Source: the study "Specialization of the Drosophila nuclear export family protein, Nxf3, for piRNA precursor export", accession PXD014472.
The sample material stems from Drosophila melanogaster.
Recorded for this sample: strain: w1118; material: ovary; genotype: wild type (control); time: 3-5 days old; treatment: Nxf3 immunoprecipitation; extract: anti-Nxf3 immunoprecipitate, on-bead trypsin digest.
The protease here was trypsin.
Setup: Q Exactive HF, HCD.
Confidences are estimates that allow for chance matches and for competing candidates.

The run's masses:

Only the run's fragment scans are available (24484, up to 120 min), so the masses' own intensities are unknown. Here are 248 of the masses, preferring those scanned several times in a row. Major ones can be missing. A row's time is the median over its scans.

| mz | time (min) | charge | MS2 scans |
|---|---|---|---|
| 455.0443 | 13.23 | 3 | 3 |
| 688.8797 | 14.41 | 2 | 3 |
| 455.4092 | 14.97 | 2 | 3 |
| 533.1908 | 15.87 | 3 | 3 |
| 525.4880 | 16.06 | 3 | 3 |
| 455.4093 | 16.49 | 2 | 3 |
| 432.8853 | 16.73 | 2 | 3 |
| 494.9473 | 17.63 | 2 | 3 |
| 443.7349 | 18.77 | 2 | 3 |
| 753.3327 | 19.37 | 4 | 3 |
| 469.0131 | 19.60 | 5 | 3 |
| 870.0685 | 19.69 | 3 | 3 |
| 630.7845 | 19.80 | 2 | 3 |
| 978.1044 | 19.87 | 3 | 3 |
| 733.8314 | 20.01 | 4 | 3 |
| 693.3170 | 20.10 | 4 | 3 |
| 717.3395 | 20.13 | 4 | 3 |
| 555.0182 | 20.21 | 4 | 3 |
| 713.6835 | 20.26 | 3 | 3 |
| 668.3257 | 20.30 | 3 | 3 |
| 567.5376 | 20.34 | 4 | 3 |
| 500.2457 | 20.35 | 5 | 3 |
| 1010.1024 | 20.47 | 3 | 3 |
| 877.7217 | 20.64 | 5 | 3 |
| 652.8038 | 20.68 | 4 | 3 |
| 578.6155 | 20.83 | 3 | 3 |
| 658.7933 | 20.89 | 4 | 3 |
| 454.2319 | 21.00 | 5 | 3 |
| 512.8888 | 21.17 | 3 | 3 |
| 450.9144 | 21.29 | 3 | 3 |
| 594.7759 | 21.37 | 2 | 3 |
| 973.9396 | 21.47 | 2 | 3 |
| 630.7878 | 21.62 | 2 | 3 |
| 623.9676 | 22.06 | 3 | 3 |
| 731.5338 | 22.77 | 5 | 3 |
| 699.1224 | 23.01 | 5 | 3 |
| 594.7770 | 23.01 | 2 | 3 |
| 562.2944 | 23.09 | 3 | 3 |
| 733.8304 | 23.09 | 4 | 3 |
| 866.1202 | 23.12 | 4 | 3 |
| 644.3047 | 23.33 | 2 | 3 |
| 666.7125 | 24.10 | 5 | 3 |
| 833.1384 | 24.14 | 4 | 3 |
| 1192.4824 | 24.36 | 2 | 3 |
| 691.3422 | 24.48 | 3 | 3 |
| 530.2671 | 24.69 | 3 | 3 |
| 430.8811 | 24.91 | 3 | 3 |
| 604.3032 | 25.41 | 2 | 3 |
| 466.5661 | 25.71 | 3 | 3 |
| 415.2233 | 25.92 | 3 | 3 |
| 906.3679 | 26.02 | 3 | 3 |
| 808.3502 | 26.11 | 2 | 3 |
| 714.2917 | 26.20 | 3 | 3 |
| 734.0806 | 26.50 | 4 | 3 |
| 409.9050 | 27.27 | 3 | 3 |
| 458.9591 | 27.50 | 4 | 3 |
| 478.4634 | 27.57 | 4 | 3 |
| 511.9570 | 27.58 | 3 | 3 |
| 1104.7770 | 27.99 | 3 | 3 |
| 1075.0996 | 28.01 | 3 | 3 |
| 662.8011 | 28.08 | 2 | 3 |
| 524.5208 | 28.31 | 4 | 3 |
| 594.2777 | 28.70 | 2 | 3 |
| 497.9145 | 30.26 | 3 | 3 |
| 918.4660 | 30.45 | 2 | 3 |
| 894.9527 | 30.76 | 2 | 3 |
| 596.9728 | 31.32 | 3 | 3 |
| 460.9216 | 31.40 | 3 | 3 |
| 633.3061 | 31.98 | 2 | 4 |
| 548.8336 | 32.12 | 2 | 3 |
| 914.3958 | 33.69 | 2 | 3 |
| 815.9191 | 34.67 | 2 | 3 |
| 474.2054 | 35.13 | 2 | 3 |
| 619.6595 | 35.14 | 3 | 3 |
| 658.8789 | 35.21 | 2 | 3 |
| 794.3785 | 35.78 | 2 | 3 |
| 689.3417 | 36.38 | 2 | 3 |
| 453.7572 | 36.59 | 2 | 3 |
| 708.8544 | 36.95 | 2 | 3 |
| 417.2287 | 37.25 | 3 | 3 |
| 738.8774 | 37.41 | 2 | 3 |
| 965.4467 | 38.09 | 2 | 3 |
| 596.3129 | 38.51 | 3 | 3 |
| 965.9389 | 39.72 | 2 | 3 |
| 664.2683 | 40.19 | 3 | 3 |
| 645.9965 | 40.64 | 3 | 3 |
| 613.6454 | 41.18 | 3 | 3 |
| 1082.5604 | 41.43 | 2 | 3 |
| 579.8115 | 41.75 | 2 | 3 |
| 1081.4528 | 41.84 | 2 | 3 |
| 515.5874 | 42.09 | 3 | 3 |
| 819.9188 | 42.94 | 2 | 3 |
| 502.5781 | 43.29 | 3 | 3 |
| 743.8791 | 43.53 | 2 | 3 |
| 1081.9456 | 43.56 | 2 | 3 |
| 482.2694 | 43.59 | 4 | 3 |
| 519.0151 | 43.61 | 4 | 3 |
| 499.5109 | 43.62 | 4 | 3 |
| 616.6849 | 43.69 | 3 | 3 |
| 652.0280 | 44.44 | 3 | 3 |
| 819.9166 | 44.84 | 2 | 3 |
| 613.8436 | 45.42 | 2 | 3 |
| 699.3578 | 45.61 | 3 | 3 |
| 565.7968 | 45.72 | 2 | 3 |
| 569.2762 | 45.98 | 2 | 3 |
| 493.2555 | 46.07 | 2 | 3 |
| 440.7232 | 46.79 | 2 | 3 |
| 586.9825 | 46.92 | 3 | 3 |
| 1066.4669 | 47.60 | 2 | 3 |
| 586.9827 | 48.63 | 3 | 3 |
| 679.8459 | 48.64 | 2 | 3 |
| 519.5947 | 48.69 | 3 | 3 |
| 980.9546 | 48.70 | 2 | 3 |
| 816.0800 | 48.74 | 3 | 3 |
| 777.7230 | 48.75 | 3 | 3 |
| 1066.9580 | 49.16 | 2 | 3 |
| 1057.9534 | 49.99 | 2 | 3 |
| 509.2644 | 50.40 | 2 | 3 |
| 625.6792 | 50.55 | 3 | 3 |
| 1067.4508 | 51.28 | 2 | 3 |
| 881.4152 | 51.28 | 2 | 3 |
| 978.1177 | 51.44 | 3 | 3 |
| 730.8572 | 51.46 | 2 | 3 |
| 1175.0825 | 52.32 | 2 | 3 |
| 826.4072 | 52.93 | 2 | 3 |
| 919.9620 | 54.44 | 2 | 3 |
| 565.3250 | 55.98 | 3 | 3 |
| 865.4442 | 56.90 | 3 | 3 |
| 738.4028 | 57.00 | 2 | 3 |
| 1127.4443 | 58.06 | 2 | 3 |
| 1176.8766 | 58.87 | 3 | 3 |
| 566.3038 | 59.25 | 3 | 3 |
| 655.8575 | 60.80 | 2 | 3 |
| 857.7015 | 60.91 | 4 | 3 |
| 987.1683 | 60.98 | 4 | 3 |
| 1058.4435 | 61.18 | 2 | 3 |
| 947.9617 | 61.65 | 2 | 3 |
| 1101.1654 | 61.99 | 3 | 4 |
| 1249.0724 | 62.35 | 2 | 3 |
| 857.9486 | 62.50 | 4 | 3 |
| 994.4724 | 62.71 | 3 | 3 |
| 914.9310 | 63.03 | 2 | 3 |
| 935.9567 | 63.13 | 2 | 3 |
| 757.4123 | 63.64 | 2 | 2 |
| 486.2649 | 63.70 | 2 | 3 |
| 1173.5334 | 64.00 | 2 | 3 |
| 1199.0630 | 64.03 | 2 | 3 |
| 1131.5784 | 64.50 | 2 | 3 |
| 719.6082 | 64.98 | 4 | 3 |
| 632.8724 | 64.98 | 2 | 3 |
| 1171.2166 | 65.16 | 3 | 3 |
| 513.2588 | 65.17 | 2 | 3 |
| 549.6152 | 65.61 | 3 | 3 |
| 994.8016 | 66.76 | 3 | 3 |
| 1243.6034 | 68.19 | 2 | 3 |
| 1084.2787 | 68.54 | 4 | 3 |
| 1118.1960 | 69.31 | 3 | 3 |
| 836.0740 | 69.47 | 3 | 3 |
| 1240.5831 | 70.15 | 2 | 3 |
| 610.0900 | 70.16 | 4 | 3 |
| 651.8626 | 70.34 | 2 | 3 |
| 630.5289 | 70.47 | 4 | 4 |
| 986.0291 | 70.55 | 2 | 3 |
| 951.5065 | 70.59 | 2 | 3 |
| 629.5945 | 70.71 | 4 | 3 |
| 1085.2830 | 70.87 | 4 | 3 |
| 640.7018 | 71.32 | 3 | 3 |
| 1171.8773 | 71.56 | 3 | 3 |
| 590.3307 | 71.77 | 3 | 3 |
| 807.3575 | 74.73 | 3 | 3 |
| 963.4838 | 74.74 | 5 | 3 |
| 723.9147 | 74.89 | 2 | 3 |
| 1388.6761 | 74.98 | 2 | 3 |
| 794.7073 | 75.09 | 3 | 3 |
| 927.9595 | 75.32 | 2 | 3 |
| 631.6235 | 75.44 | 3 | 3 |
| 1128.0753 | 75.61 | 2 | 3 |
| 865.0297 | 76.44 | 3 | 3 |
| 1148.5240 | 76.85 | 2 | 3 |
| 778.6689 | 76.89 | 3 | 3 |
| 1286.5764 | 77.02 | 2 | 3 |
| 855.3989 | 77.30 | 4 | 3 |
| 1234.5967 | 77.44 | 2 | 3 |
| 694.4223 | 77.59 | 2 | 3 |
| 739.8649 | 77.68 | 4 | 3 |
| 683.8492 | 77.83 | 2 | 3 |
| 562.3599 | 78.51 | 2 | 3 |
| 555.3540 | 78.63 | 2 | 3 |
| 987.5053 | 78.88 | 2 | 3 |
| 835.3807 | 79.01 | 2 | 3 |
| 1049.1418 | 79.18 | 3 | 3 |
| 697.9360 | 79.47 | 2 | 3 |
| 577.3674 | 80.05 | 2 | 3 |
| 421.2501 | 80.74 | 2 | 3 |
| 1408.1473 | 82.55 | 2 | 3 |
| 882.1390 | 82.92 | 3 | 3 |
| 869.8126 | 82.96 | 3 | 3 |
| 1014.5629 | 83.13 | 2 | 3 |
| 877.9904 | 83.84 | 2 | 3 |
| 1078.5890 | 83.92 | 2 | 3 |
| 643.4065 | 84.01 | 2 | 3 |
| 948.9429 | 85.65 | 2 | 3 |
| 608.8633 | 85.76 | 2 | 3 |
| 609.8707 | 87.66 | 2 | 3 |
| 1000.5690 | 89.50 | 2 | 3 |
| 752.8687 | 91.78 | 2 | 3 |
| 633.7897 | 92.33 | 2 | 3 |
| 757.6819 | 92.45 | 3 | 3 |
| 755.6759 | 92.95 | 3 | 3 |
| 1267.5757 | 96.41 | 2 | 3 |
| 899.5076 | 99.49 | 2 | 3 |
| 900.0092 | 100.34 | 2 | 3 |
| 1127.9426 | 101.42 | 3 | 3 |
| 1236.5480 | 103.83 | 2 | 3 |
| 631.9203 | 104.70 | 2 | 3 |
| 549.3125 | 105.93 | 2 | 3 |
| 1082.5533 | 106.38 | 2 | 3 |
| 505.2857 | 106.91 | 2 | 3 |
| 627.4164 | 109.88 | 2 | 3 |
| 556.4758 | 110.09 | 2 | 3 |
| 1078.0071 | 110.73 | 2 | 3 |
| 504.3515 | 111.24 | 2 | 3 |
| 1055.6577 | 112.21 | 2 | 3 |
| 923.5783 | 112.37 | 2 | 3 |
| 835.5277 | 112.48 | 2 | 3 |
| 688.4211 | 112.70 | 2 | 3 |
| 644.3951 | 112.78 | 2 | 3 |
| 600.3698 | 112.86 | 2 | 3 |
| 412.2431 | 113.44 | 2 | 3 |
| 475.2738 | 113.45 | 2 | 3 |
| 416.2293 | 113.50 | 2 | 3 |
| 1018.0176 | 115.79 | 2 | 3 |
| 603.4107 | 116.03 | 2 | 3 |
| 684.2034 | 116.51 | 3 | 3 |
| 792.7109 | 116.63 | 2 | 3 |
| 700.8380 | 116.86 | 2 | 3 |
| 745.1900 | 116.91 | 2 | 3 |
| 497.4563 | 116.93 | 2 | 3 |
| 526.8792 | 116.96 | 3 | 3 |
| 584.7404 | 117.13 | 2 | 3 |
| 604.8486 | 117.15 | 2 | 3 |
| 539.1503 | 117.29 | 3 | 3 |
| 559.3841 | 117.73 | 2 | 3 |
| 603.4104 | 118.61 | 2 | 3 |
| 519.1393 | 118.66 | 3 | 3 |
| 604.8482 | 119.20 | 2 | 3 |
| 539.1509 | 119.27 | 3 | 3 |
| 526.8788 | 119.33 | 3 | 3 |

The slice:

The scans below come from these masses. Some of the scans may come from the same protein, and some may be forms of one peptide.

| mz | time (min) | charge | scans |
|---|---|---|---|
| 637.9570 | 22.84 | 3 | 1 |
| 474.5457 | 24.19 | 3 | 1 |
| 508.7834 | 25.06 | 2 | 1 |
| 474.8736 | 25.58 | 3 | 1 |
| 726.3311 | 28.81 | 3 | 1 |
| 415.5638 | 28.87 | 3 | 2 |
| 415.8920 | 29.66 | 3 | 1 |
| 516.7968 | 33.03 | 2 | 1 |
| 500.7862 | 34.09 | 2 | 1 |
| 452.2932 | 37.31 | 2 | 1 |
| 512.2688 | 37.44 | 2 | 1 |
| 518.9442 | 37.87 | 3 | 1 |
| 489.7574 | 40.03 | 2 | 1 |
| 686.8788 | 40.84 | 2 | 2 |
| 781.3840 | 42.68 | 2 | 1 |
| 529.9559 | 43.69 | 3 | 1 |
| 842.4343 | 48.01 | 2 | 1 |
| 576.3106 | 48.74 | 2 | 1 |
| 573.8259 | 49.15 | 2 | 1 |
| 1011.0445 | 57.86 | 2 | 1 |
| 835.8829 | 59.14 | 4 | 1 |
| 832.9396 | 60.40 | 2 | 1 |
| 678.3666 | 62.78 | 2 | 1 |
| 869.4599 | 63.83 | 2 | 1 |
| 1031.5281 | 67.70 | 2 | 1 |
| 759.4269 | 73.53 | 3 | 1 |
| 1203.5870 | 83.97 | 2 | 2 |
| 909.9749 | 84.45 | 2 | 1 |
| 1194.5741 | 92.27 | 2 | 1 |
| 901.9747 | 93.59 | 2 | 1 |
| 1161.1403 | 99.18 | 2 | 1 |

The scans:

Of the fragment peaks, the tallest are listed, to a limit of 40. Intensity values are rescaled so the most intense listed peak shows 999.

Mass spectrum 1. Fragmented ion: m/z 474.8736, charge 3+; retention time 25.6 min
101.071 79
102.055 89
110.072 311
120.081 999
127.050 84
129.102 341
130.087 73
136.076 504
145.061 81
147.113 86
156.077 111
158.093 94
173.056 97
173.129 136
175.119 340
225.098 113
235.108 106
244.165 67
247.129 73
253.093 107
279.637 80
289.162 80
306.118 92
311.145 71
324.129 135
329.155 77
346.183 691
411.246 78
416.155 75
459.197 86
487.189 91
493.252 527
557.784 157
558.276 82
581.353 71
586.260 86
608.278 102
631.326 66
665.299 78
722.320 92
Peptide: AN[Deamidated]HYVN[Deamidated]GGDFGNR
Certainty: high
Protein: Large ribosomal subunit protein uL30 (RpL7, P32100)
Explained peaks: 110.072 -> imm(H), 120.081 -> imm(F), 136.076 -> imm(Y), 145.061 -> internal-N[Deamidated]G-28, 158.093 -> y1-17, 173.056 -> internal-N[Deamidated]G, 175.119 -> y1, 225.098 -> internal-N[Deamidated]H-28, 247.129 -> y4^2, 253.093 -> internal-N[Deamidated]H, 289.162 -> y2, 306.118 -> b3-18, 324.129 -> b3, 329.155 -> y3-17, 346.183 -> y3, 416.155 -> internal-N[Deamidated]HY, 459.197 -> a4, 487.189 -> b4, 493.252 -> y4, 586.260 -> b5, 608.278 -> y5, 665.299 -> y6, 722.320 -> y7

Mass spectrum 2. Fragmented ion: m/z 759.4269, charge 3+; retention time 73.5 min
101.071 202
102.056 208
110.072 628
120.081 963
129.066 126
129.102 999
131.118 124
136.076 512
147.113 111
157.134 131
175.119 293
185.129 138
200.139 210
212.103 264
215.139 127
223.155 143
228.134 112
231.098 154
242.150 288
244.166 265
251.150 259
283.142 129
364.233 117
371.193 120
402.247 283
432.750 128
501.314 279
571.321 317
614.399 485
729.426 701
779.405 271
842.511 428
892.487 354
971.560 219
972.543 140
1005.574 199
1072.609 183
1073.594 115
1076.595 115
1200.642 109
Peptide: LQEISHAILAGATEIDIVINR
Certainty: very high
Protein: deoxyribose-phosphate aldolase (Dera, Q7K209)
Explained peaks: 101.071 -> imm(Q), 102.056 -> imm(E), 110.072 -> imm(H), 129.066 -> internal-AG, 157.134 -> internal-AI-28, 175.119 -> y1, 185.129 -> internal-AI, 200.139 -> internal-IN-28, 228.134 -> internal-IN, 231.098 -> internal-TE, 242.150 -> b2, 371.193 -> b3, 402.247 -> y3, 501.314 -> y4, 614.399 -> y5, 729.426 -> y6, 779.405 -> b7, 842.511 -> y7, 892.487 -> b8, 971.560 -> y8, 1005.574 -> b9, 1072.609 -> y9

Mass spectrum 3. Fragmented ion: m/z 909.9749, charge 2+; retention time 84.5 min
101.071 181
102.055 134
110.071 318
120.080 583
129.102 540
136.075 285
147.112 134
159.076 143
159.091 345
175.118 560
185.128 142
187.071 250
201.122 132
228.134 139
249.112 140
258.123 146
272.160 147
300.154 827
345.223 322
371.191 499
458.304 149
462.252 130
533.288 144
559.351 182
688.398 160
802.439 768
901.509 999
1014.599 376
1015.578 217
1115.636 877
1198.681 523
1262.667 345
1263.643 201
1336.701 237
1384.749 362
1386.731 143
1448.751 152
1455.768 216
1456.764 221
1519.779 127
Peptide: DAIAWM[Oxidation]TLVNETLGIR
Certainty: very high
Protein: deoxyribose-phosphate aldolase (Dera, Q7K209)
Explained peaks: 102.055 -> imm(E), 159.076 -> a2, 159.091 -> imm(W), 175.118 -> y1, 185.128 -> internal-AI, 187.071 -> b2, 258.123 -> internal-AW, 272.160 -> a3, 300.154 -> b3, 345.223 -> y3, 371.191 -> b4, 458.304 -> y4, 559.351 -> y5, 688.398 -> y6, 802.439 -> y7, 901.509 -> y8, 1014.599 -> y9, 1115.636 -> y10, 1198.681 -> y11-64, 1262.667 -> y11, 1384.749 -> y12-64, 1448.751 -> y12, 1519.779 -> y13

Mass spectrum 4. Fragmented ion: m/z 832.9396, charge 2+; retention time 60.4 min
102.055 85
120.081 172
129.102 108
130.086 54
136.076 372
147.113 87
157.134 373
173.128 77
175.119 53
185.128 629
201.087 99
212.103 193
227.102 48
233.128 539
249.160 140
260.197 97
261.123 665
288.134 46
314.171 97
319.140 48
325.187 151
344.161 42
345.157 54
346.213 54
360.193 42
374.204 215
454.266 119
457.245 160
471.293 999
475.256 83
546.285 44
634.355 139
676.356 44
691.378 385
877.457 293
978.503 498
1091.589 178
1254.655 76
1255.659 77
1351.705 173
Peptide: IAEPYITWGYPNLK
Certainty: very high
Protein: Large ribosomal subunit protein uL30 (RpL7, P32100)
Explained peaks: 102.055 -> imm(E), 129.102 -> y1-18, 130.086 -> y1-17, 136.076 -> imm(Y), 147.113 -> y1, 157.134 -> a2, 185.128 -> b2, 201.087 -> internal-AE, 212.103 -> internal-PN, 227.102 -> internal-EP, 233.128 -> internal-PY-28, 260.197 -> y2, 261.123 -> internal-PY, 288.134 -> internal-TW, 314.171 -> b3, 325.187 -> internal-PNL, 345.157 -> internal-TWG, 374.204 -> internal-PYI, 454.266 -> y4-17, 471.293 -> y4, 475.256 -> internal-PYIT, 634.355 -> y5, 676.356 -> y11^2, 691.378 -> y6, 877.457 -> y7, 978.503 -> y8, 1091.589 -> y9, 1254.655 -> y10, 1255.659 -> y10 M+1, 1351.705 -> y11

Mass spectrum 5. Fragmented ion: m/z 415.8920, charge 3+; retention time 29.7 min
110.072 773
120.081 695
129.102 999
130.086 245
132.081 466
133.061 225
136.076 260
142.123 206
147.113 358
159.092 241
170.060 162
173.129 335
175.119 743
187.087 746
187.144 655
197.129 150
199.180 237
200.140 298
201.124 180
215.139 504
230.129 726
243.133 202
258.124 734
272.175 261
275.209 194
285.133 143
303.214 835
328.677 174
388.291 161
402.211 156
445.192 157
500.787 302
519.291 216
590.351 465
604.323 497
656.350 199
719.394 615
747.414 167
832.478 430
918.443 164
Peptide: LTLDFHTN[Deamidated]KR
Certainty: very high
Protein: Small ribosomal subunit protein eS17 (RpS17, P17704)
Explained peaks: 110.072 -> imm(H), 120.081 -> imm(F), 175.119 -> y1, 187.144 -> a2, 197.129 -> b2-18, 215.139 -> b2, 303.214 -> y2, 328.677 -> y5^2, 402.211 -> y6^2, 519.291 -> y4, 656.350 -> y5, 918.443 -> y7

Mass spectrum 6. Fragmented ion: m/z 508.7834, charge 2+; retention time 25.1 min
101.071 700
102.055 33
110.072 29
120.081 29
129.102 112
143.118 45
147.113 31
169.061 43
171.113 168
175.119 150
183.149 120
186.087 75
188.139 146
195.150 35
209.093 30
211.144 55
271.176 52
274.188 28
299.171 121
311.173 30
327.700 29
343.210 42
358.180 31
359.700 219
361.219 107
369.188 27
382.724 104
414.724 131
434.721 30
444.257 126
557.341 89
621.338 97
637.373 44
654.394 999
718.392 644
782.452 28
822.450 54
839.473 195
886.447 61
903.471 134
Peptide: IGQPIM[Oxidation]SVR
Certainty: very high
Protein: Large ribosomal subunit protein uL16 (RpL10, O61231)
Explained peaks: 101.071 -> imm(Q), 143.118 -> a2, 171.113 -> b2, 175.119 -> y1, 271.176 -> a3, 274.188 -> y2, 299.171 -> b3, 311.173 -> y5^2, 327.700 -> y6-64^2, 343.210 -> y3-18, 358.180 -> internal-PIM[Oxidation], 359.700 -> y6^2, 361.219 -> y3, 414.724 -> y7-18^2, 444.257 -> y4-64, 557.341 -> y5-64, 621.338 -> y5, 654.394 -> y6-64, 718.392 -> y6, 782.452 -> y7-64, 839.473 -> y8-64, 886.447 -> y8-17, 903.471 -> y8

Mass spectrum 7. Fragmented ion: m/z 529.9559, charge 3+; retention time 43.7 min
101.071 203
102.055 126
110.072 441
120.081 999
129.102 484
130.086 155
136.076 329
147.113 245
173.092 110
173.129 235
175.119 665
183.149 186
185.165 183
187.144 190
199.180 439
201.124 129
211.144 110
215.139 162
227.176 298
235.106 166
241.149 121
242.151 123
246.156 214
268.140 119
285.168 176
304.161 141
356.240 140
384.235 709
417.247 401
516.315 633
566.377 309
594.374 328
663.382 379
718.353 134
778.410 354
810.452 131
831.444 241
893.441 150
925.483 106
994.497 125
Peptide: QRVPITDN[Deamidated]FVIER
Certainty: very high
Protein: Large ribosomal subunit protein uL30 (RpL7, P32100)
Explained peaks: 101.071 -> a1, 102.055 -> imm(E), 120.081 -> imm(F), 175.119 -> y1, 183.149 -> internal-PI-28, 187.144 -> internal-IT-28, 211.144 -> internal-PI, 215.139 -> internal-IT, 241.149 -> b4^2, 268.140 -> b2-17, 285.168 -> b2, 304.161 -> y2, 356.240 -> a3, 384.235 -> b3, 417.247 -> y3, 516.315 -> y4, 566.377 -> a5, 594.374 -> b5, 663.382 -> y5, 778.410 -> y6, 810.452 -> b7, 893.441 -> y7, 925.483 -> b8, 994.497 -> y8

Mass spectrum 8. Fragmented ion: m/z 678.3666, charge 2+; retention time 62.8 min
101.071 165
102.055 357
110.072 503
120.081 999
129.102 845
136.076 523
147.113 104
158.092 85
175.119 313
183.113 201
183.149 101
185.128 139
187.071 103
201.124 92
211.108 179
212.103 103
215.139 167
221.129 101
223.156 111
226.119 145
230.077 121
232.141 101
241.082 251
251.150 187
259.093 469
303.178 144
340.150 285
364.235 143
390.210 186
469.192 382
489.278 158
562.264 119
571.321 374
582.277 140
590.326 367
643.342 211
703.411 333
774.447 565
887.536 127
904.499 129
Peptide: [Gln->pyro-Glu]-QVEEIALTVSQR
Certainty: very high
Protein: deoxyribose-phosphate aldolase (Dera, Q7K209)
Explained peaks: 101.071 -> imm(Q), 102.055 -> imm(E), 158.092 -> y1-17, 175.119 -> y1, 183.113 -> a2, 211.108 -> b2, 303.178 -> y2, 340.150 -> b3, 390.210 -> y3, 469.192 -> b4, 489.278 -> y4, 582.277 -> b5, 590.326 -> y5, 703.411 -> y6, 774.447 -> y7, 887.536 -> y8

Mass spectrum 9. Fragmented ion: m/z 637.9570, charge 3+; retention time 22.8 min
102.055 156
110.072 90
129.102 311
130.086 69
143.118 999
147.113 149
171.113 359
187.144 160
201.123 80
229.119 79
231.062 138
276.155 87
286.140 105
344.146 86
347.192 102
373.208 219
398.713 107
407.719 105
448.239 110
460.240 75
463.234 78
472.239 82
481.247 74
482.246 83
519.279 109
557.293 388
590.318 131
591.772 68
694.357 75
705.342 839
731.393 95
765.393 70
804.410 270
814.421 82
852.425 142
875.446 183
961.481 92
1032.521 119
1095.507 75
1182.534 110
Peptide: AVDDLDTSNESAHPSPEK
Certainty: very high
Protein: Protein shuttle craft (stc, P40798)
Explained peaks: 102.055 -> imm(E), 110.072 -> imm(H), 129.102 -> y1-18, 130.086 -> y1-17, 143.118 -> a2, 147.113 -> y1, 171.113 -> b2, 201.123 -> internal-DL-28, 229.119 -> internal-DL, 231.062 -> internal-DD, 276.155 -> y2, 286.140 -> b3, 344.146 -> internal-DDL, 373.208 -> y3, 460.240 -> y4, 557.293 -> y5, 591.772 -> y11^2, 694.357 -> y6, 765.393 -> y7, 852.425 -> y8, 1095.507 -> y10, 1182.534 -> y11

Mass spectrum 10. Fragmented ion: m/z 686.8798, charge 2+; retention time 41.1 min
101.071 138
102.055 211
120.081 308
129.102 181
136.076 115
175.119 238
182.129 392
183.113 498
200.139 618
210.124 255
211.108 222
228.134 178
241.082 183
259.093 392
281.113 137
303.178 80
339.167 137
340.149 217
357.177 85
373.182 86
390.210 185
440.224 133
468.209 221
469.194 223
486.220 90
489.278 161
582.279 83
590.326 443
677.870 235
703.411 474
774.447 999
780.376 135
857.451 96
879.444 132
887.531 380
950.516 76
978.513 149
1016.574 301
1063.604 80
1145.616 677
Against scan 8, this peptide measures about 17.03 Da heavier. The peaks in common include scan 8's y1, y2, y3, y4, y5, y6, y7 and y8. Shifted by that mass: that scan's b2 to 228.134, b3 to 357.177, b4 to 486.220.
Peptide: QVEEIALTVSQR
Certainty: very high
Protein: deoxyribose-phosphate aldolase (Dera, Q7K209)
Explained peaks: 101.071 -> a1, 102.055 -> imm(E), 175.119 -> y1, 200.139 -> a2, 210.124 -> b2-18, 211.108 -> b2-17, 228.134 -> b2, 241.082 -> internal-EE-18, 259.093 -> internal-EE, 303.178 -> y2, 339.167 -> b3-18, 340.149 -> b3-17, 357.177 -> b3, 373.182 -> y3-17, 390.210 -> y3, 468.209 -> b4-18, 469.194 -> b4-17, 486.220 -> b4, 489.278 -> y4, 582.279 -> b5-17, 590.326 -> y5, 677.870 -> p-18^2, 703.411 -> y6, 774.447 -> y7, 887.531 -> y8, 1016.574 -> y9, 1145.616 -> y10

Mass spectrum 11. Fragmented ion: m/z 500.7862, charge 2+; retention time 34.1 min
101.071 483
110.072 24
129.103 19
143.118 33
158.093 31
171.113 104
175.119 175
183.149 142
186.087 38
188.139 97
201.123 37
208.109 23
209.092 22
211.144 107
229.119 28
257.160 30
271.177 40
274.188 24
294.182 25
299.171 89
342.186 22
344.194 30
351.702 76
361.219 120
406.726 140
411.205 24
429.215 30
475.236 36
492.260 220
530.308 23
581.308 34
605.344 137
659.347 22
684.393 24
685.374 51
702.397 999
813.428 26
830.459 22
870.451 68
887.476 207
Against scan 6, the neutral mass is about 15.99 Da lighter. Shared peaks include scan 6's b2, b3, y1, y2 and y3. Moved by the same mass, divided by the ion's charge: that scan's y5 to 605.344, y6 to 702.397, y6^2 to 351.702, y8 to 887.476.
Peptide: IGQPIMSVR
Certainty: very high
Protein: Large ribosomal subunit protein uL16 (RpL10, O61231)
Explained peaks: 101.071 -> imm(Q), 143.118 -> a2, 158.093 -> y1-17, 171.113 -> b2, 175.119 -> y1, 183.149 -> internal-PI-28, 186.087 -> internal-GQ, 211.144 -> internal-PI, 257.160 -> y2-17, 271.177 -> a3, 274.188 -> y2, 299.171 -> b3, 342.186 -> internal-PIM, 344.194 -> y3-17, 351.702 -> y6^2, 361.219 -> y3, 406.726 -> y7-18^2, 429.215 -> internal-PIMS, 475.236 -> y4-17, 492.260 -> y4, 605.344 -> y5, 684.393 -> y6-18, 685.374 -> y6-17, 702.397 -> y6, 813.428 -> y7-17, 830.459 -> y7, 870.451 -> y8-17, 887.476 -> y8

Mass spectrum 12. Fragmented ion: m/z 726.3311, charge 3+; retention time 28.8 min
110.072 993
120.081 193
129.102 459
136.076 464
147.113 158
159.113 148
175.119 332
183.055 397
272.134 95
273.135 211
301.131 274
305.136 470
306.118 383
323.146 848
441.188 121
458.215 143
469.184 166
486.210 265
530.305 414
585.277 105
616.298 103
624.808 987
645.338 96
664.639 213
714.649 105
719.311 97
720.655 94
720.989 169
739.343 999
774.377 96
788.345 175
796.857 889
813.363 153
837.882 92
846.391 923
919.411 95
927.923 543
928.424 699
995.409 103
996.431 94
Peptide: ANHYVN[Deamidated]GGDFGNREDQINR
Certainty: very high
Protein: Large ribosomal subunit protein uL30 (RpL7, P32100)
Explained peaks: 110.072 -> imm(H), 120.081 -> imm(F), 136.076 -> imm(Y), 175.119 -> y1, 272.134 -> y2-17, 273.135 -> internal-HY-28, 301.131 -> internal-HY, 305.136 -> b3-18, 306.118 -> b3-17, 323.146 -> b3, 458.215 -> a4, 469.184 -> b4-17, 486.210 -> b4, 530.305 -> y4, 585.277 -> b5, 616.298 -> y10-17^2, 624.808 -> y10^2, 645.338 -> y5, 664.639 -> y17^3, 720.655 -> p-17^3, 720.989 -> p-17^3 M+1, 739.343 -> y13^2, 774.377 -> y6, 788.345 -> y14-17^2, 796.857 -> y14^2, 837.882 -> y15-17^2, 846.391 -> y15^2, 919.411 -> y16-17^2, 927.923 -> y16^2, 928.424 -> y16^2 M+1

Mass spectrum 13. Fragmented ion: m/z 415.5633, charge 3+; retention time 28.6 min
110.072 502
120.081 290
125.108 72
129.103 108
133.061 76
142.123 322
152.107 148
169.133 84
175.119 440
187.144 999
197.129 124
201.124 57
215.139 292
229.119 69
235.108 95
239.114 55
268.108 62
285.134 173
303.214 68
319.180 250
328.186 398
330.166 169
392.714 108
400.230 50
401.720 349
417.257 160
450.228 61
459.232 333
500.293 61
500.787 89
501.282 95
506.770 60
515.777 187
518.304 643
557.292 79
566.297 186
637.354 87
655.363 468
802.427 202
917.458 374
Compared with scan 5, this peptide measures about 0.99 Da lighter. Shared peaks include scan 5's b2, y1 and y2. Moved by the same mass, divided by the ion's charge: that scan's y4 to 518.304, y5 to 655.363, y5^2 to 328.186, y6^2 to 401.720, y7 to 917.458.
Peptide: LTLDFHTNKR
Certainty: very high
Protein: Small ribosomal subunit protein eS17 (RpS17, P17704)
Explained peaks: 110.072 -> imm(H), 120.081 -> imm(F), 175.119 -> y1, 187.144 -> a2, 197.129 -> b2-18, 201.124 -> internal-LD-28, 215.139 -> b2, 229.119 -> internal-LD, 239.114 -> internal-HT, 285.134 -> internal-FH, 303.214 -> y2, 319.180 -> y5-18^2, 328.186 -> y5^2, 330.166 -> internal-TLD, 392.714 -> y6-18^2, 400.230 -> y3-17, 401.720 -> y6^2, 417.257 -> y3, 450.228 -> y7-18^2, 459.232 -> y7^2, 500.293 -> y4-18, 501.282 -> y4-17, 506.770 -> y8-18^2, 515.777 -> y8^2, 518.304 -> y4, 557.292 -> y9-18^2, 566.297 -> y9^2, 637.354 -> y5-18, 655.363 -> y5, 802.427 -> y6, 917.458 -> y7

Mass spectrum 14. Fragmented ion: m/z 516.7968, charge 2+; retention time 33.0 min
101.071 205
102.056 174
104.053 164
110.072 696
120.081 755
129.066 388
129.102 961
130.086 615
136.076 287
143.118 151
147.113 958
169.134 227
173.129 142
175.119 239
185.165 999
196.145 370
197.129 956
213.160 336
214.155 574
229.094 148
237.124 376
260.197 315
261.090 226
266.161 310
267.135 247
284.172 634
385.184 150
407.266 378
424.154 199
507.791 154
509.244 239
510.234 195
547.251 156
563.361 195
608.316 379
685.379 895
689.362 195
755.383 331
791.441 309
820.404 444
Peptide: QINNGVFIK
Certainty: very high
Protein: Large ribosomal subunit protein uL30 (RpL7, P32100)
Explained peaks: 101.071 -> a1, 120.081 -> imm(F), 129.102 -> y1-18, 130.086 -> y1-17, 147.113 -> y1, 214.155 -> a2, 260.197 -> y2, 385.184 -> internal-NNGV, 407.266 -> y3, 507.791 -> p-18^2, 509.244 -> b5-18, 510.234 -> b5-17, 563.361 -> y5, 608.316 -> b6-18, 755.383 -> b7-18, 791.441 -> y7

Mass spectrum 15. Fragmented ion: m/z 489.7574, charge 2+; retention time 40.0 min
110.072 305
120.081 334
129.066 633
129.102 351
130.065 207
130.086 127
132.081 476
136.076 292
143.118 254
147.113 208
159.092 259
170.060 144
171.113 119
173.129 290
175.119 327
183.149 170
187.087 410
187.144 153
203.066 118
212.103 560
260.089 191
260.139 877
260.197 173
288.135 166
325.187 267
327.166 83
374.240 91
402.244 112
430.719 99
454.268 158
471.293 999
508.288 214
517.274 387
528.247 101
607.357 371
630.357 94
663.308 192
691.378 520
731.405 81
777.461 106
Relative to scan 4, the neutral mass is about 686.36 Da lighter. The peaks in common include that scan's y1, y2, y4 and y6.
Peptide: TWGYPNLK
Certainty: very high
Protein: Large ribosomal subunit protein uL30 (RpL7, P32100)
Explained peaks: 129.102 -> y1-18, 130.086 -> y1-17, 136.076 -> imm(Y), 147.113 -> y1, 159.092 -> imm(W), 260.139 -> a2, 260.197 -> y2, 288.135 -> b2, 325.187 -> internal-PNL, 374.240 -> y3, 430.719 -> y7-17^2, 454.268 -> y4-17, 471.293 -> y4, 691.378 -> y6

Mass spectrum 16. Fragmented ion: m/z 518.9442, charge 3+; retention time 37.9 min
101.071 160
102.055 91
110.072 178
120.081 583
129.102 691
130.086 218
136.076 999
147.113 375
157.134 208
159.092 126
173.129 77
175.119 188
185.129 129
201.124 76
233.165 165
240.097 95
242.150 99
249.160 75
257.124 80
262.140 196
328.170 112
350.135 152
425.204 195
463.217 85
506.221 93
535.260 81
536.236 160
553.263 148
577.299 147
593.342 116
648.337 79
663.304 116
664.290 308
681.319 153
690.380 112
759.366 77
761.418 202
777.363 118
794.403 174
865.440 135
Peptide: VKDAYLAIQQYDK
Certainty: very high
Protein: deoxyribose-phosphate aldolase (Dera, Q7K209)
Explained peaks: 101.071 -> imm(Q), 129.102 -> y1-18, 130.086 -> y1-17, 136.076 -> imm(Y), 147.113 -> y1, 157.134 -> internal-LA-28, 185.129 -> internal-LA, 242.150 -> internal-IQ, 257.124 -> internal-QQ, 262.140 -> y2, 350.135 -> internal-DAY, 425.204 -> y3, 463.217 -> internal-DAYL, 536.236 -> y4-17, 553.263 -> y4, 577.299 -> b5, 663.304 -> y5-18, 664.290 -> y5-17, 681.319 -> y5, 690.380 -> b6, 761.418 -> b7, 794.403 -> y6, 865.440 -> y7

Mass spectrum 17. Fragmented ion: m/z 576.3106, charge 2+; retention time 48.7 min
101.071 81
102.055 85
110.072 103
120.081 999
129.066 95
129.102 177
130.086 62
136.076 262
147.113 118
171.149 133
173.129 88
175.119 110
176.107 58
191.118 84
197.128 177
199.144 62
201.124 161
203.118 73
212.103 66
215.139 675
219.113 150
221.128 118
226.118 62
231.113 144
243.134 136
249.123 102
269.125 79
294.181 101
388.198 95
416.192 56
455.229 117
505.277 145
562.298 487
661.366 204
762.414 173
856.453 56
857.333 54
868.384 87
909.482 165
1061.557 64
Peptide: EIFTVGPNFK
Certainty: very high
Protein: Large ribosomal subunit protein uL30 (RpL7, P32100)
Explained peaks: 102.055 -> a1, 120.081 -> imm(F), 129.102 -> y1-18, 130.086 -> y1-17, 147.113 -> y1, 173.129 -> internal-TV-28, 201.124 -> internal-TV, 212.103 -> internal-PN, 215.139 -> a2, 221.128 -> internal-FT-28, 231.113 -> internal-FT-18, 243.134 -> b2, 249.123 -> internal-FT, 269.125 -> internal-GPN, 294.181 -> y2, 416.192 -> internal-GPNF, 505.277 -> y4, 562.298 -> y5, 661.366 -> y6, 762.414 -> y7, 909.482 -> y8

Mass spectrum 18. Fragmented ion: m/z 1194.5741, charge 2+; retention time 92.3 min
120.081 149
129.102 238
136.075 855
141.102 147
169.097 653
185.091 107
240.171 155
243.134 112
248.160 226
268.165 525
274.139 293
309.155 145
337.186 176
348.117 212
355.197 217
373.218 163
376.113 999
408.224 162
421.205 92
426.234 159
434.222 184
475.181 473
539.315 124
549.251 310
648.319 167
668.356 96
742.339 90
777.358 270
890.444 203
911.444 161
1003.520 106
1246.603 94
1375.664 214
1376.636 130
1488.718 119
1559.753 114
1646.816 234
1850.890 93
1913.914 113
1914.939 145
Peptide: DN[Ammonia-loss]YVPAVSALEQDIIEVDADTK
Certainty: moderate
Protein: Small ribosomal subunit protein eS17 (RpS17, P17704), if the peptide is right
Explained peaks: 129.102 -> y1-18, 136.075 -> imm(Y), 141.102 -> internal-PA-28, 169.097 -> internal-PA, 243.134 -> internal-LE, 248.160 -> y2, 268.165 -> internal-VPA, 348.117 -> a3, 355.197 -> internal-PAVS, 376.113 -> b3, 426.234 -> internal-PAVSA, 434.222 -> y4, 475.181 -> b4, 539.315 -> internal-PAVSAL, 549.251 -> y5, 648.319 -> y6, 742.339 -> b7, 777.358 -> y7, 890.444 -> y8, 1003.520 -> y9, 1246.603 -> y11, 1375.664 -> y12, 1488.718 -> y13, 1559.753 -> y14, 1646.816 -> y15

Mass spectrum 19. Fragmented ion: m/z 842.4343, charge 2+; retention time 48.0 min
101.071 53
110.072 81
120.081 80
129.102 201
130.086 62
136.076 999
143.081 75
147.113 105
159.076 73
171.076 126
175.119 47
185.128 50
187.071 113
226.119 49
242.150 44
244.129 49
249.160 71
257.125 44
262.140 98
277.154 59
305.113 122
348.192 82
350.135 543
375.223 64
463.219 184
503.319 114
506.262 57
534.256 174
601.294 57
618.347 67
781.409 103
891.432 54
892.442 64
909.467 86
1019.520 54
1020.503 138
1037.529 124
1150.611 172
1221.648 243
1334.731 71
Peptide: DAYLAIQQYDKLDK
Certainty: very high
Protein: deoxyribose-phosphate aldolase (Dera, Q7K209)
Explained peaks: 101.071 -> imm(Q), 129.102 -> y1-18, 130.086 -> y1-17, 136.076 -> imm(Y), 147.113 -> y1, 159.076 -> a2, 185.128 -> internal-LA, 187.071 -> b2, 242.150 -> internal-IQ, 244.129 -> y2-18, 249.160 -> internal-YL-28, 257.125 -> internal-QQ, 262.140 -> y2, 277.154 -> internal-YL, 348.192 -> internal-AYL, 350.135 -> b3, 375.223 -> y3, 463.219 -> b4, 503.319 -> y4, 506.262 -> a5, 534.256 -> b5, 618.347 -> y5, 781.409 -> y6, 892.442 -> y7-17, 909.467 -> y7, 1019.520 -> y8-18, 1020.503 -> y8-17, 1037.529 -> y8, 1150.611 -> y9, 1221.648 -> y10, 1334.731 -> y11

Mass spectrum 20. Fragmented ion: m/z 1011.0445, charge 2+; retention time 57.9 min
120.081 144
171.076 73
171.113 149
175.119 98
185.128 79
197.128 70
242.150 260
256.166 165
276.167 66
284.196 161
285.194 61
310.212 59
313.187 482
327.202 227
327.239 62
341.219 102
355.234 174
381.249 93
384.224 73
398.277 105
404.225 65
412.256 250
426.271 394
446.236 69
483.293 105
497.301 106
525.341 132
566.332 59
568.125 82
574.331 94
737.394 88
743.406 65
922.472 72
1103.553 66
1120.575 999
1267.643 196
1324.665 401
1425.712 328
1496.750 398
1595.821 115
Peptide: VAIAAVATGFPTGQYGLQTR
Certainty: very high
Protein: deoxyribose-phosphate aldolase (Dera, Q7K209)
Explained peaks: 120.081 -> imm(F), 171.113 -> b2, 175.119 -> y1, 185.128 -> internal-AI, 242.150 -> internal-LQ, 256.166 -> internal-AIA, 276.167 -> y2, 284.196 -> b3, 313.187 -> internal-AAVA, 327.202 -> internal-AIAA, 327.239 -> a4, 355.234 -> b4, 398.277 -> a5, 404.225 -> y3, 426.271 -> b5, 525.341 -> b6, 574.331 -> y5, 737.394 -> y6, 922.472 -> y8, 1103.553 -> y10-17, 1120.575 -> y10, 1267.643 -> y11, 1324.665 -> y12, 1425.712 -> y13, 1496.750 -> y14, 1595.821 -> y15

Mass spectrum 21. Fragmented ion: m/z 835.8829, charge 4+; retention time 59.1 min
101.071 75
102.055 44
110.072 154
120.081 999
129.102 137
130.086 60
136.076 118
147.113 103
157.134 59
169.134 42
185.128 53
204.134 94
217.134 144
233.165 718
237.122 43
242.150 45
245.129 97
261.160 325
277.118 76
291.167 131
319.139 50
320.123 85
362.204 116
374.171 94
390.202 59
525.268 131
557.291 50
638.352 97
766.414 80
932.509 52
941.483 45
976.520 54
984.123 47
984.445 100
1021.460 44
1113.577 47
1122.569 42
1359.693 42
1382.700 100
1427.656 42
Peptide: no reliable match

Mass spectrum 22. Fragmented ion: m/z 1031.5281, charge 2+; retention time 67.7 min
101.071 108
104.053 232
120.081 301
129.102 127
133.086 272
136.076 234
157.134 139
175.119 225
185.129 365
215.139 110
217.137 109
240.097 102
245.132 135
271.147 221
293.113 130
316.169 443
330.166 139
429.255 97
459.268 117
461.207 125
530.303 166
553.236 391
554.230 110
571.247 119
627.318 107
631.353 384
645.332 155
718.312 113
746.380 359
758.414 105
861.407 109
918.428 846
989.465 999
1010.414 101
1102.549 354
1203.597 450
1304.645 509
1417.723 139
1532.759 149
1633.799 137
Peptide: ALMLTDLTTLAGDDTAANVR
Certainty: very high
Protein: deoxyribose-phosphate aldolase (Dera, Q7K209)
Explained peaks: 104.053 -> imm(M), 157.134 -> a2, 175.119 -> y1, 185.129 -> b2, 215.139 -> internal-LT, 217.137 -> internal-LM-28, 245.132 -> internal-LM, 316.169 -> b3, 330.166 -> internal-LTD, 429.255 -> b4, 459.268 -> y4, 461.207 -> internal-MLTD, 530.303 -> b5, 627.318 -> b6-18, 631.353 -> y6, 645.332 -> b6, 746.380 -> y7, 758.414 -> b7, 861.407 -> y8, 918.428 -> y9, 989.465 -> y10, 1102.549 -> y11, 1203.597 -> y12, 1304.645 -> y13, 1417.723 -> y14, 1532.759 -> b15, 1633.799 -> y16

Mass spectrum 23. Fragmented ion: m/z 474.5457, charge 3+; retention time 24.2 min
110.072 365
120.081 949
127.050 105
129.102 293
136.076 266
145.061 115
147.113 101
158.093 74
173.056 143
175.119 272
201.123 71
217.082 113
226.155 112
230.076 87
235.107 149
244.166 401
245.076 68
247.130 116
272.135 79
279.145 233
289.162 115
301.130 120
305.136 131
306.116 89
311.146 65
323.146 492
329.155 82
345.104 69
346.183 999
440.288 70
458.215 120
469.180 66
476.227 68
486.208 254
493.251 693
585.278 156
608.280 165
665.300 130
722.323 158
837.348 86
Relative to scan 1, this peptide measures about 0.98 Da lighter. Recurring here: scan 1's y1, y2, y3, y4, y4^2, y5, y6 and y7. Shifted by that mass: that scan's b3 to 323.146, b4 to 486.208, b5 to 585.278.
Peptide: ANHYVN[Deamidated]GGDFGNR
Certainty: very high
Protein: Large ribosomal subunit protein uL30 (RpL7, P32100)
Explained peaks: 110.072 -> imm(H), 120.081 -> imm(F), 136.076 -> imm(Y), 145.061 -> internal-N[Deamidated]G-28, 158.093 -> a2, 173.056 -> internal-N[Deamidated]G, 175.119 -> y1, 230.076 -> internal-N[Deamidated]GG, 247.130 -> y4^2, 272.135 -> y2-17, 289.162 -> y2, 301.130 -> internal-HY, 305.136 -> b3-18, 306.116 -> b3-17, 323.146 -> b3, 329.155 -> y3-17, 345.104 -> internal-N[Deamidated]GGD, 346.183 -> y3, 458.215 -> a4, 469.180 -> b4-17, 476.227 -> y4-17, 486.208 -> b4, 493.251 -> y4, 585.278 -> b5, 608.280 -> y5, 665.300 -> y6, 722.323 -> y7, 837.348 -> y8

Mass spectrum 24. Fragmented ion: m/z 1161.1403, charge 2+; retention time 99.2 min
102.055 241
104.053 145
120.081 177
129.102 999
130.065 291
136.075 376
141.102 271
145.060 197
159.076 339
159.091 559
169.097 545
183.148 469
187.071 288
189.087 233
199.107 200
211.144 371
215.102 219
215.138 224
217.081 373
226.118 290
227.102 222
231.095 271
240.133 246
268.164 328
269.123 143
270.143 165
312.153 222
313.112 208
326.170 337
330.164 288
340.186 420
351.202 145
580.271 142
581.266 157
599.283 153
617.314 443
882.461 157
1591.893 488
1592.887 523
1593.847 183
Peptide: not identified

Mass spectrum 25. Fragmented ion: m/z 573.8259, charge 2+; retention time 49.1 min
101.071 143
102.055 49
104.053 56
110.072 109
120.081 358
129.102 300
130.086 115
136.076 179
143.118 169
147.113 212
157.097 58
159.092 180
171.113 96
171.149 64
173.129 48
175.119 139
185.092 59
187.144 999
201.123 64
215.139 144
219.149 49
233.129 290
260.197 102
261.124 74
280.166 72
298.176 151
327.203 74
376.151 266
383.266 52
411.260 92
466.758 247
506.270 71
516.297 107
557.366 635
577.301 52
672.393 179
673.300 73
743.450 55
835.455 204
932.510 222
Peptide: TLPYDPSLLK
Certainty: very high
Protein: deoxyribose-phosphate aldolase (Dera, Q7K209)
Explained peaks: 129.102 -> y1-18, 130.086 -> y1-17, 136.076 -> imm(Y), 147.113 -> y1, 157.097 -> internal-PS-28, 173.129 -> internal-SL-28, 185.092 -> internal-PS, 187.144 -> a2, 201.123 -> internal-SL, 215.139 -> b2, 233.129 -> internal-PY-28, 260.197 -> y2, 261.124 -> internal-PY, 280.166 -> internal-PSL-18, 298.176 -> internal-PSL, 376.151 -> internal-PYD, 411.260 -> internal-PSLL, 466.758 -> y8^2, 557.366 -> y5, 672.393 -> y6, 835.455 -> y7, 932.510 -> y8

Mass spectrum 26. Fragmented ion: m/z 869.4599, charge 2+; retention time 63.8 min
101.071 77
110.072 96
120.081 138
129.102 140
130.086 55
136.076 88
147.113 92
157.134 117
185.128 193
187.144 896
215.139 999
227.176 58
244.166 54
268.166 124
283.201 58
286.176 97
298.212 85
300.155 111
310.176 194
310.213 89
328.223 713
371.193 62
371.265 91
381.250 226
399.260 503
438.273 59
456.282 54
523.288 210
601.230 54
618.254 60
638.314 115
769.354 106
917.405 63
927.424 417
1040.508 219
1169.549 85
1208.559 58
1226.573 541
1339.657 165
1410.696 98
Peptide: TILAIGELGTMDNVYK
Certainty: very high
Protein: deoxyribose-phosphate aldolase (Dera, Q7K209)
Explained peaks: 129.102 -> y1-18, 130.086 -> y1-17, 136.076 -> imm(Y), 147.113 -> y1, 157.134 -> internal-LA-28, 185.128 -> internal-LA, 187.144 -> a2, 215.139 -> b2, 227.176 -> internal-IL, 298.212 -> internal-ILA, 300.155 -> internal-IGE, 310.176 -> y2, 310.213 -> b3-18, 328.223 -> b3, 371.193 -> internal-AIGE, 371.265 -> a4, 381.250 -> b4-18, 399.260 -> b4, 523.288 -> y4, 638.314 -> y5, 769.354 -> y6, 927.424 -> y8, 1040.508 -> y9, 1169.549 -> y10, 1208.559 -> y11-18, 1226.573 -> y11, 1339.657 -> y12, 1410.696 -> y13

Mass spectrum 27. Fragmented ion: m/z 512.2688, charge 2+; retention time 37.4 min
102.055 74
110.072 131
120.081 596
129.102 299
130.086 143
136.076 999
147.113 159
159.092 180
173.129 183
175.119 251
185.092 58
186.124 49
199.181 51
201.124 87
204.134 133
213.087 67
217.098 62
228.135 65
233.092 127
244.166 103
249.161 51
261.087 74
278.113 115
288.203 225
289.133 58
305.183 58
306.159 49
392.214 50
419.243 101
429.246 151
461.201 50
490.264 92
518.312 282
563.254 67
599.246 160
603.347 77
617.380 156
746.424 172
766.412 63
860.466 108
Peptide: YNEVVLMR
Certainty: very high
Protein: deoxyribose-phosphate aldolase (Dera, Q7K209)
Explained peaks: 102.055 -> imm(E), 136.076 -> imm(Y), 175.119 -> y1, 261.087 -> b2-17, 278.113 -> b2, 289.133 -> y2-17, 306.159 -> y2, 419.243 -> y3, 518.312 -> y4, 617.380 -> y5, 746.424 -> y6, 860.466 -> y7

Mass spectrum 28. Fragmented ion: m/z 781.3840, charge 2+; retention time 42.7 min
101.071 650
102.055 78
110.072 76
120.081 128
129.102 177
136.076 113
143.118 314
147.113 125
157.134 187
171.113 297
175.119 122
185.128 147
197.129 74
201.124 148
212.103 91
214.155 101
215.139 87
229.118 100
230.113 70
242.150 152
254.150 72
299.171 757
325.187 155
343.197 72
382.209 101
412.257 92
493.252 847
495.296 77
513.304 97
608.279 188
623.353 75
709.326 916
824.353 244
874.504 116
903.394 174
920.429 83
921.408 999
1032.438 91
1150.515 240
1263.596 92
Peptide: GLQLTQPN[Deamidated]TN[Deamidated]NFGR
Certainty: high
Protein: Small ribosomal subunit protein eS17 (RpS17, P17704)
Explained peaks: 101.071 -> imm(Q), 120.081 -> imm(F), 143.118 -> a2, 171.113 -> b2, 175.119 -> y1, 197.129 -> internal-LT-18, 212.103 -> internal-TQ-18, 214.155 -> internal-LQ-28, 215.139 -> internal-LT, 230.113 -> internal-TQ, 242.150 -> internal-LQ, 299.171 -> b3, 325.187 -> internal-QLT-18, 343.197 -> internal-QLT, 412.257 -> b4, 493.252 -> y4, 495.296 -> b5-18, 513.304 -> b5, 608.279 -> y5, 623.353 -> b6-18, 709.326 -> y6, 824.353 -> y7, 903.394 -> y8-18, 921.408 -> y8, 1032.438 -> y9-17, 1150.515 -> y10, 1263.596 -> y11

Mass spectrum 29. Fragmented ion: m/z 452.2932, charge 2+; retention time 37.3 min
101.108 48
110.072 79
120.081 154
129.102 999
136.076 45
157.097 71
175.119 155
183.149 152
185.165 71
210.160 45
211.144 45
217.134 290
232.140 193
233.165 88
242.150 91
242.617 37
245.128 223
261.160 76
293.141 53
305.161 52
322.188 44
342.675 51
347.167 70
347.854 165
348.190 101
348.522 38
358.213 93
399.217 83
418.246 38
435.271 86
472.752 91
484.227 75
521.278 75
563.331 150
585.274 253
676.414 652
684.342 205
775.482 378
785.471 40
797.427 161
Peptide: KVLQLFR
Certainty: very high
Protein: Large ribosomal subunit protein uL30 (RpL7, P32100)
Explained peaks: 101.108 -> a1, 120.081 -> imm(F), 175.119 -> y1, 210.160 -> b2-18, 211.144 -> b2-17, 305.161 -> y2-17, 322.188 -> y2, 418.246 -> y3-17, 435.271 -> y3, 563.331 -> y4, 676.414 -> y5, 775.482 -> y6

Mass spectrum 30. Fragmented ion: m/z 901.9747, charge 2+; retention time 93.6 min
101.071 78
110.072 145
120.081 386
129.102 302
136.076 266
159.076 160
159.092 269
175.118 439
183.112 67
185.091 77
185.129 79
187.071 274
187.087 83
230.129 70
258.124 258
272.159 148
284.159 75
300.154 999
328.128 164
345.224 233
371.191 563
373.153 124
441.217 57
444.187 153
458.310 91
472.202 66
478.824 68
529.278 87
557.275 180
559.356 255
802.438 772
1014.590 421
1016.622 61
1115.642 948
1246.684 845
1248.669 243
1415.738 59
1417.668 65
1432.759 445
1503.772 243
Against scan 3, this peptide measures about 16.00 Da lighter. The peaks in common include that scan's b4, y1, y3, y4, y5, y7, y9 and y10. Shifted by that mass: scan 3's y11 to 1246.684, y12 to 1432.759.
Peptide: DAIAWMTLVNETLGIR
Certainty: very high
Protein: deoxyribose-phosphate aldolase (Dera, Q7K209)
Explained peaks: 159.076 -> a2, 159.092 -> imm(W), 175.118 -> y1, 185.129 -> internal-AI, 187.071 -> b2, 230.129 -> internal-AW-28, 258.124 -> internal-AW, 272.159 -> a3, 300.154 -> b3, 345.224 -> y3, 371.191 -> b4, 458.310 -> y4, 529.278 -> a5, 557.275 -> b5, 559.356 -> y5, 802.438 -> y7, 1014.590 -> y9, 1115.642 -> y10, 1246.684 -> y11, 1415.738 -> y12-17, 1432.759 -> y12

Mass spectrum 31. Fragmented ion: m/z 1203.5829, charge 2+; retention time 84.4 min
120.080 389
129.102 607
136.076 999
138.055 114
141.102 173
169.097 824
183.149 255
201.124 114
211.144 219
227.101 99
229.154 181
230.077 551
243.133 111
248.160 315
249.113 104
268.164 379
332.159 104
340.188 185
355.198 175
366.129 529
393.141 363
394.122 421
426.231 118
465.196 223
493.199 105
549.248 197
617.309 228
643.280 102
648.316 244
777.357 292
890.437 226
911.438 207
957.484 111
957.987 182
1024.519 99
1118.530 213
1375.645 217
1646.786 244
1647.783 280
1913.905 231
Peptide: DN[Deamidated]YVPAVSALEQDIIEVDADTK
Certainty: low
Protein: Small ribosomal subunit protein eS17 (RpS17, P17704), if the peptide is right
Explained peaks: 129.102 -> y1-18, 136.076 -> imm(Y), 248.160 -> y2, 268.164 -> internal-VPA, 355.198 -> internal-PAVS, 366.129 -> a3, 394.122 -> b3, 426.231 -> internal-PAVSA, 549.248 -> y5, 648.316 -> y6, 777.357 -> y7, 890.437 -> y8, 957.484 -> y18^2, 957.987 -> y18^2 M+1, 1375.645 -> y12, 1646.786 -> y15, 1647.783 -> y15 M+1

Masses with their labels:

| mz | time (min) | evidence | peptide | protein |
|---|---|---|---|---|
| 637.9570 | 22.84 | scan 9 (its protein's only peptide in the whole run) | AVDDLDTSNESAHPSPEK | stc (rests on one peptide) |
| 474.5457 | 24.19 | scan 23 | ANHYVN[Deamidated]GGDFGNR | RpL7 |
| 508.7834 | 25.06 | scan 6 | IGQPIM[Oxidation]SVR | RpL10 |
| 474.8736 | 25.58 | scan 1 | AN[Deamidated]HYVN[Deamidated]GGDFGNR | RpL7 |
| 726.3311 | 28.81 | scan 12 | ANHYVN[Deamidated]GGDFGNREDQINR | RpL7 |
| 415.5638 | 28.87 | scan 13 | LTLDFHTNKR | RpS17 |
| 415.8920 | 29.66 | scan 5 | LTLDFHTN[Deamidated]KR | RpS17 |
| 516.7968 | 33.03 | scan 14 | QINNGVFIK | RpL7 |
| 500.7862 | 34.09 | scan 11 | IGQPIMSVR | RpL10 |
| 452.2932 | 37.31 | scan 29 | KVLQLFR | RpL7 |
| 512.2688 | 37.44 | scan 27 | YNEVVLMR | Dera |
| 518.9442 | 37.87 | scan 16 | VKDAYLAIQQYDK | Dera |
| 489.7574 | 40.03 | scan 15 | TWGYPNLK | RpL7 |
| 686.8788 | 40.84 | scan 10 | QVEEIALTVSQR | Dera |
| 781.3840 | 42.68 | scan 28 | GLQLTQPN[Deamidated]TN[Deamidated]NFGR | RpS17 |
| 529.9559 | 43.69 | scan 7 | QRVPITDN[Deamidated]FVIER | RpL7 |
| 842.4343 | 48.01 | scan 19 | DAYLAIQQYDKLDK | Dera |
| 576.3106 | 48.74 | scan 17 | EIFTVGPNFK | RpL7 |
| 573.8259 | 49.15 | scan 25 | TLPYDPSLLK | Dera |
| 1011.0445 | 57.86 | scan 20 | VAIAAVATGFPTGQYGLQTR | Dera |
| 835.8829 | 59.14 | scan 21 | unlabelled | - |
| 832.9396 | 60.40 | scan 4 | IAEPYITWGYPNLK | RpL7 |
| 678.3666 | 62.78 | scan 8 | [Gln->pyro-Glu]-QVEEIALTVSQR | Dera |
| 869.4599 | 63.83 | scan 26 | TILAIGELGTMDNVYK | Dera |
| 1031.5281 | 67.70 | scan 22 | ALMLTDLTTLAGDDTAANVR | Dera |
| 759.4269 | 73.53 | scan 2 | LQEISHAILAGATEIDIVINR | Dera |
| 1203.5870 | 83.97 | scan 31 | DN[Deamidated]YVPAVSALEQDIIEVDADTK (only a guess) | RpS17, if the peptide is right |
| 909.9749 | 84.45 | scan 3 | DAIAWM[Oxidation]TLVNETLGIR | Dera |
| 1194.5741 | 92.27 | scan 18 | DN[Ammonia-loss]YVPAVSALEQDIIEVDADTK (uncertain) | RpS17, if the peptide is right |
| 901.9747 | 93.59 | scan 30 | DAIAWMTLVNETLGIR | Dera |
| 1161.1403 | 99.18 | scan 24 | unlabelled | - |

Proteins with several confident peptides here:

- Scans 1, 4, 7, 12, 14, 15, 17, 23 and 29: 8 peptides of Large ribosomal subunit protein uL30 (RpL7, P32100). These scans cover residues 110-116, 119-127, 138-151, 168-180, 197-206 and 228-246 of its 252 residues.
- Scans 2, 3, 8, 10, 16, 19, 20, 22, 25, 26, 27 and 30: 10 peptides of deoxyribose-phosphate aldolase (Dera, Q7K209). These scans cover residues 14-23, 30-41, 56-75, 114-170, 182-189, 200-215 and 275-290 of its 347 residues.
- Scans 5, 13 and 28: 2 peptides of Small ribosomal subunit protein eS17 (RpS17, P17704). These scans cover residues 24-33 and 116-129 of its 131 residues. Scans 18 and 31 may belong here too.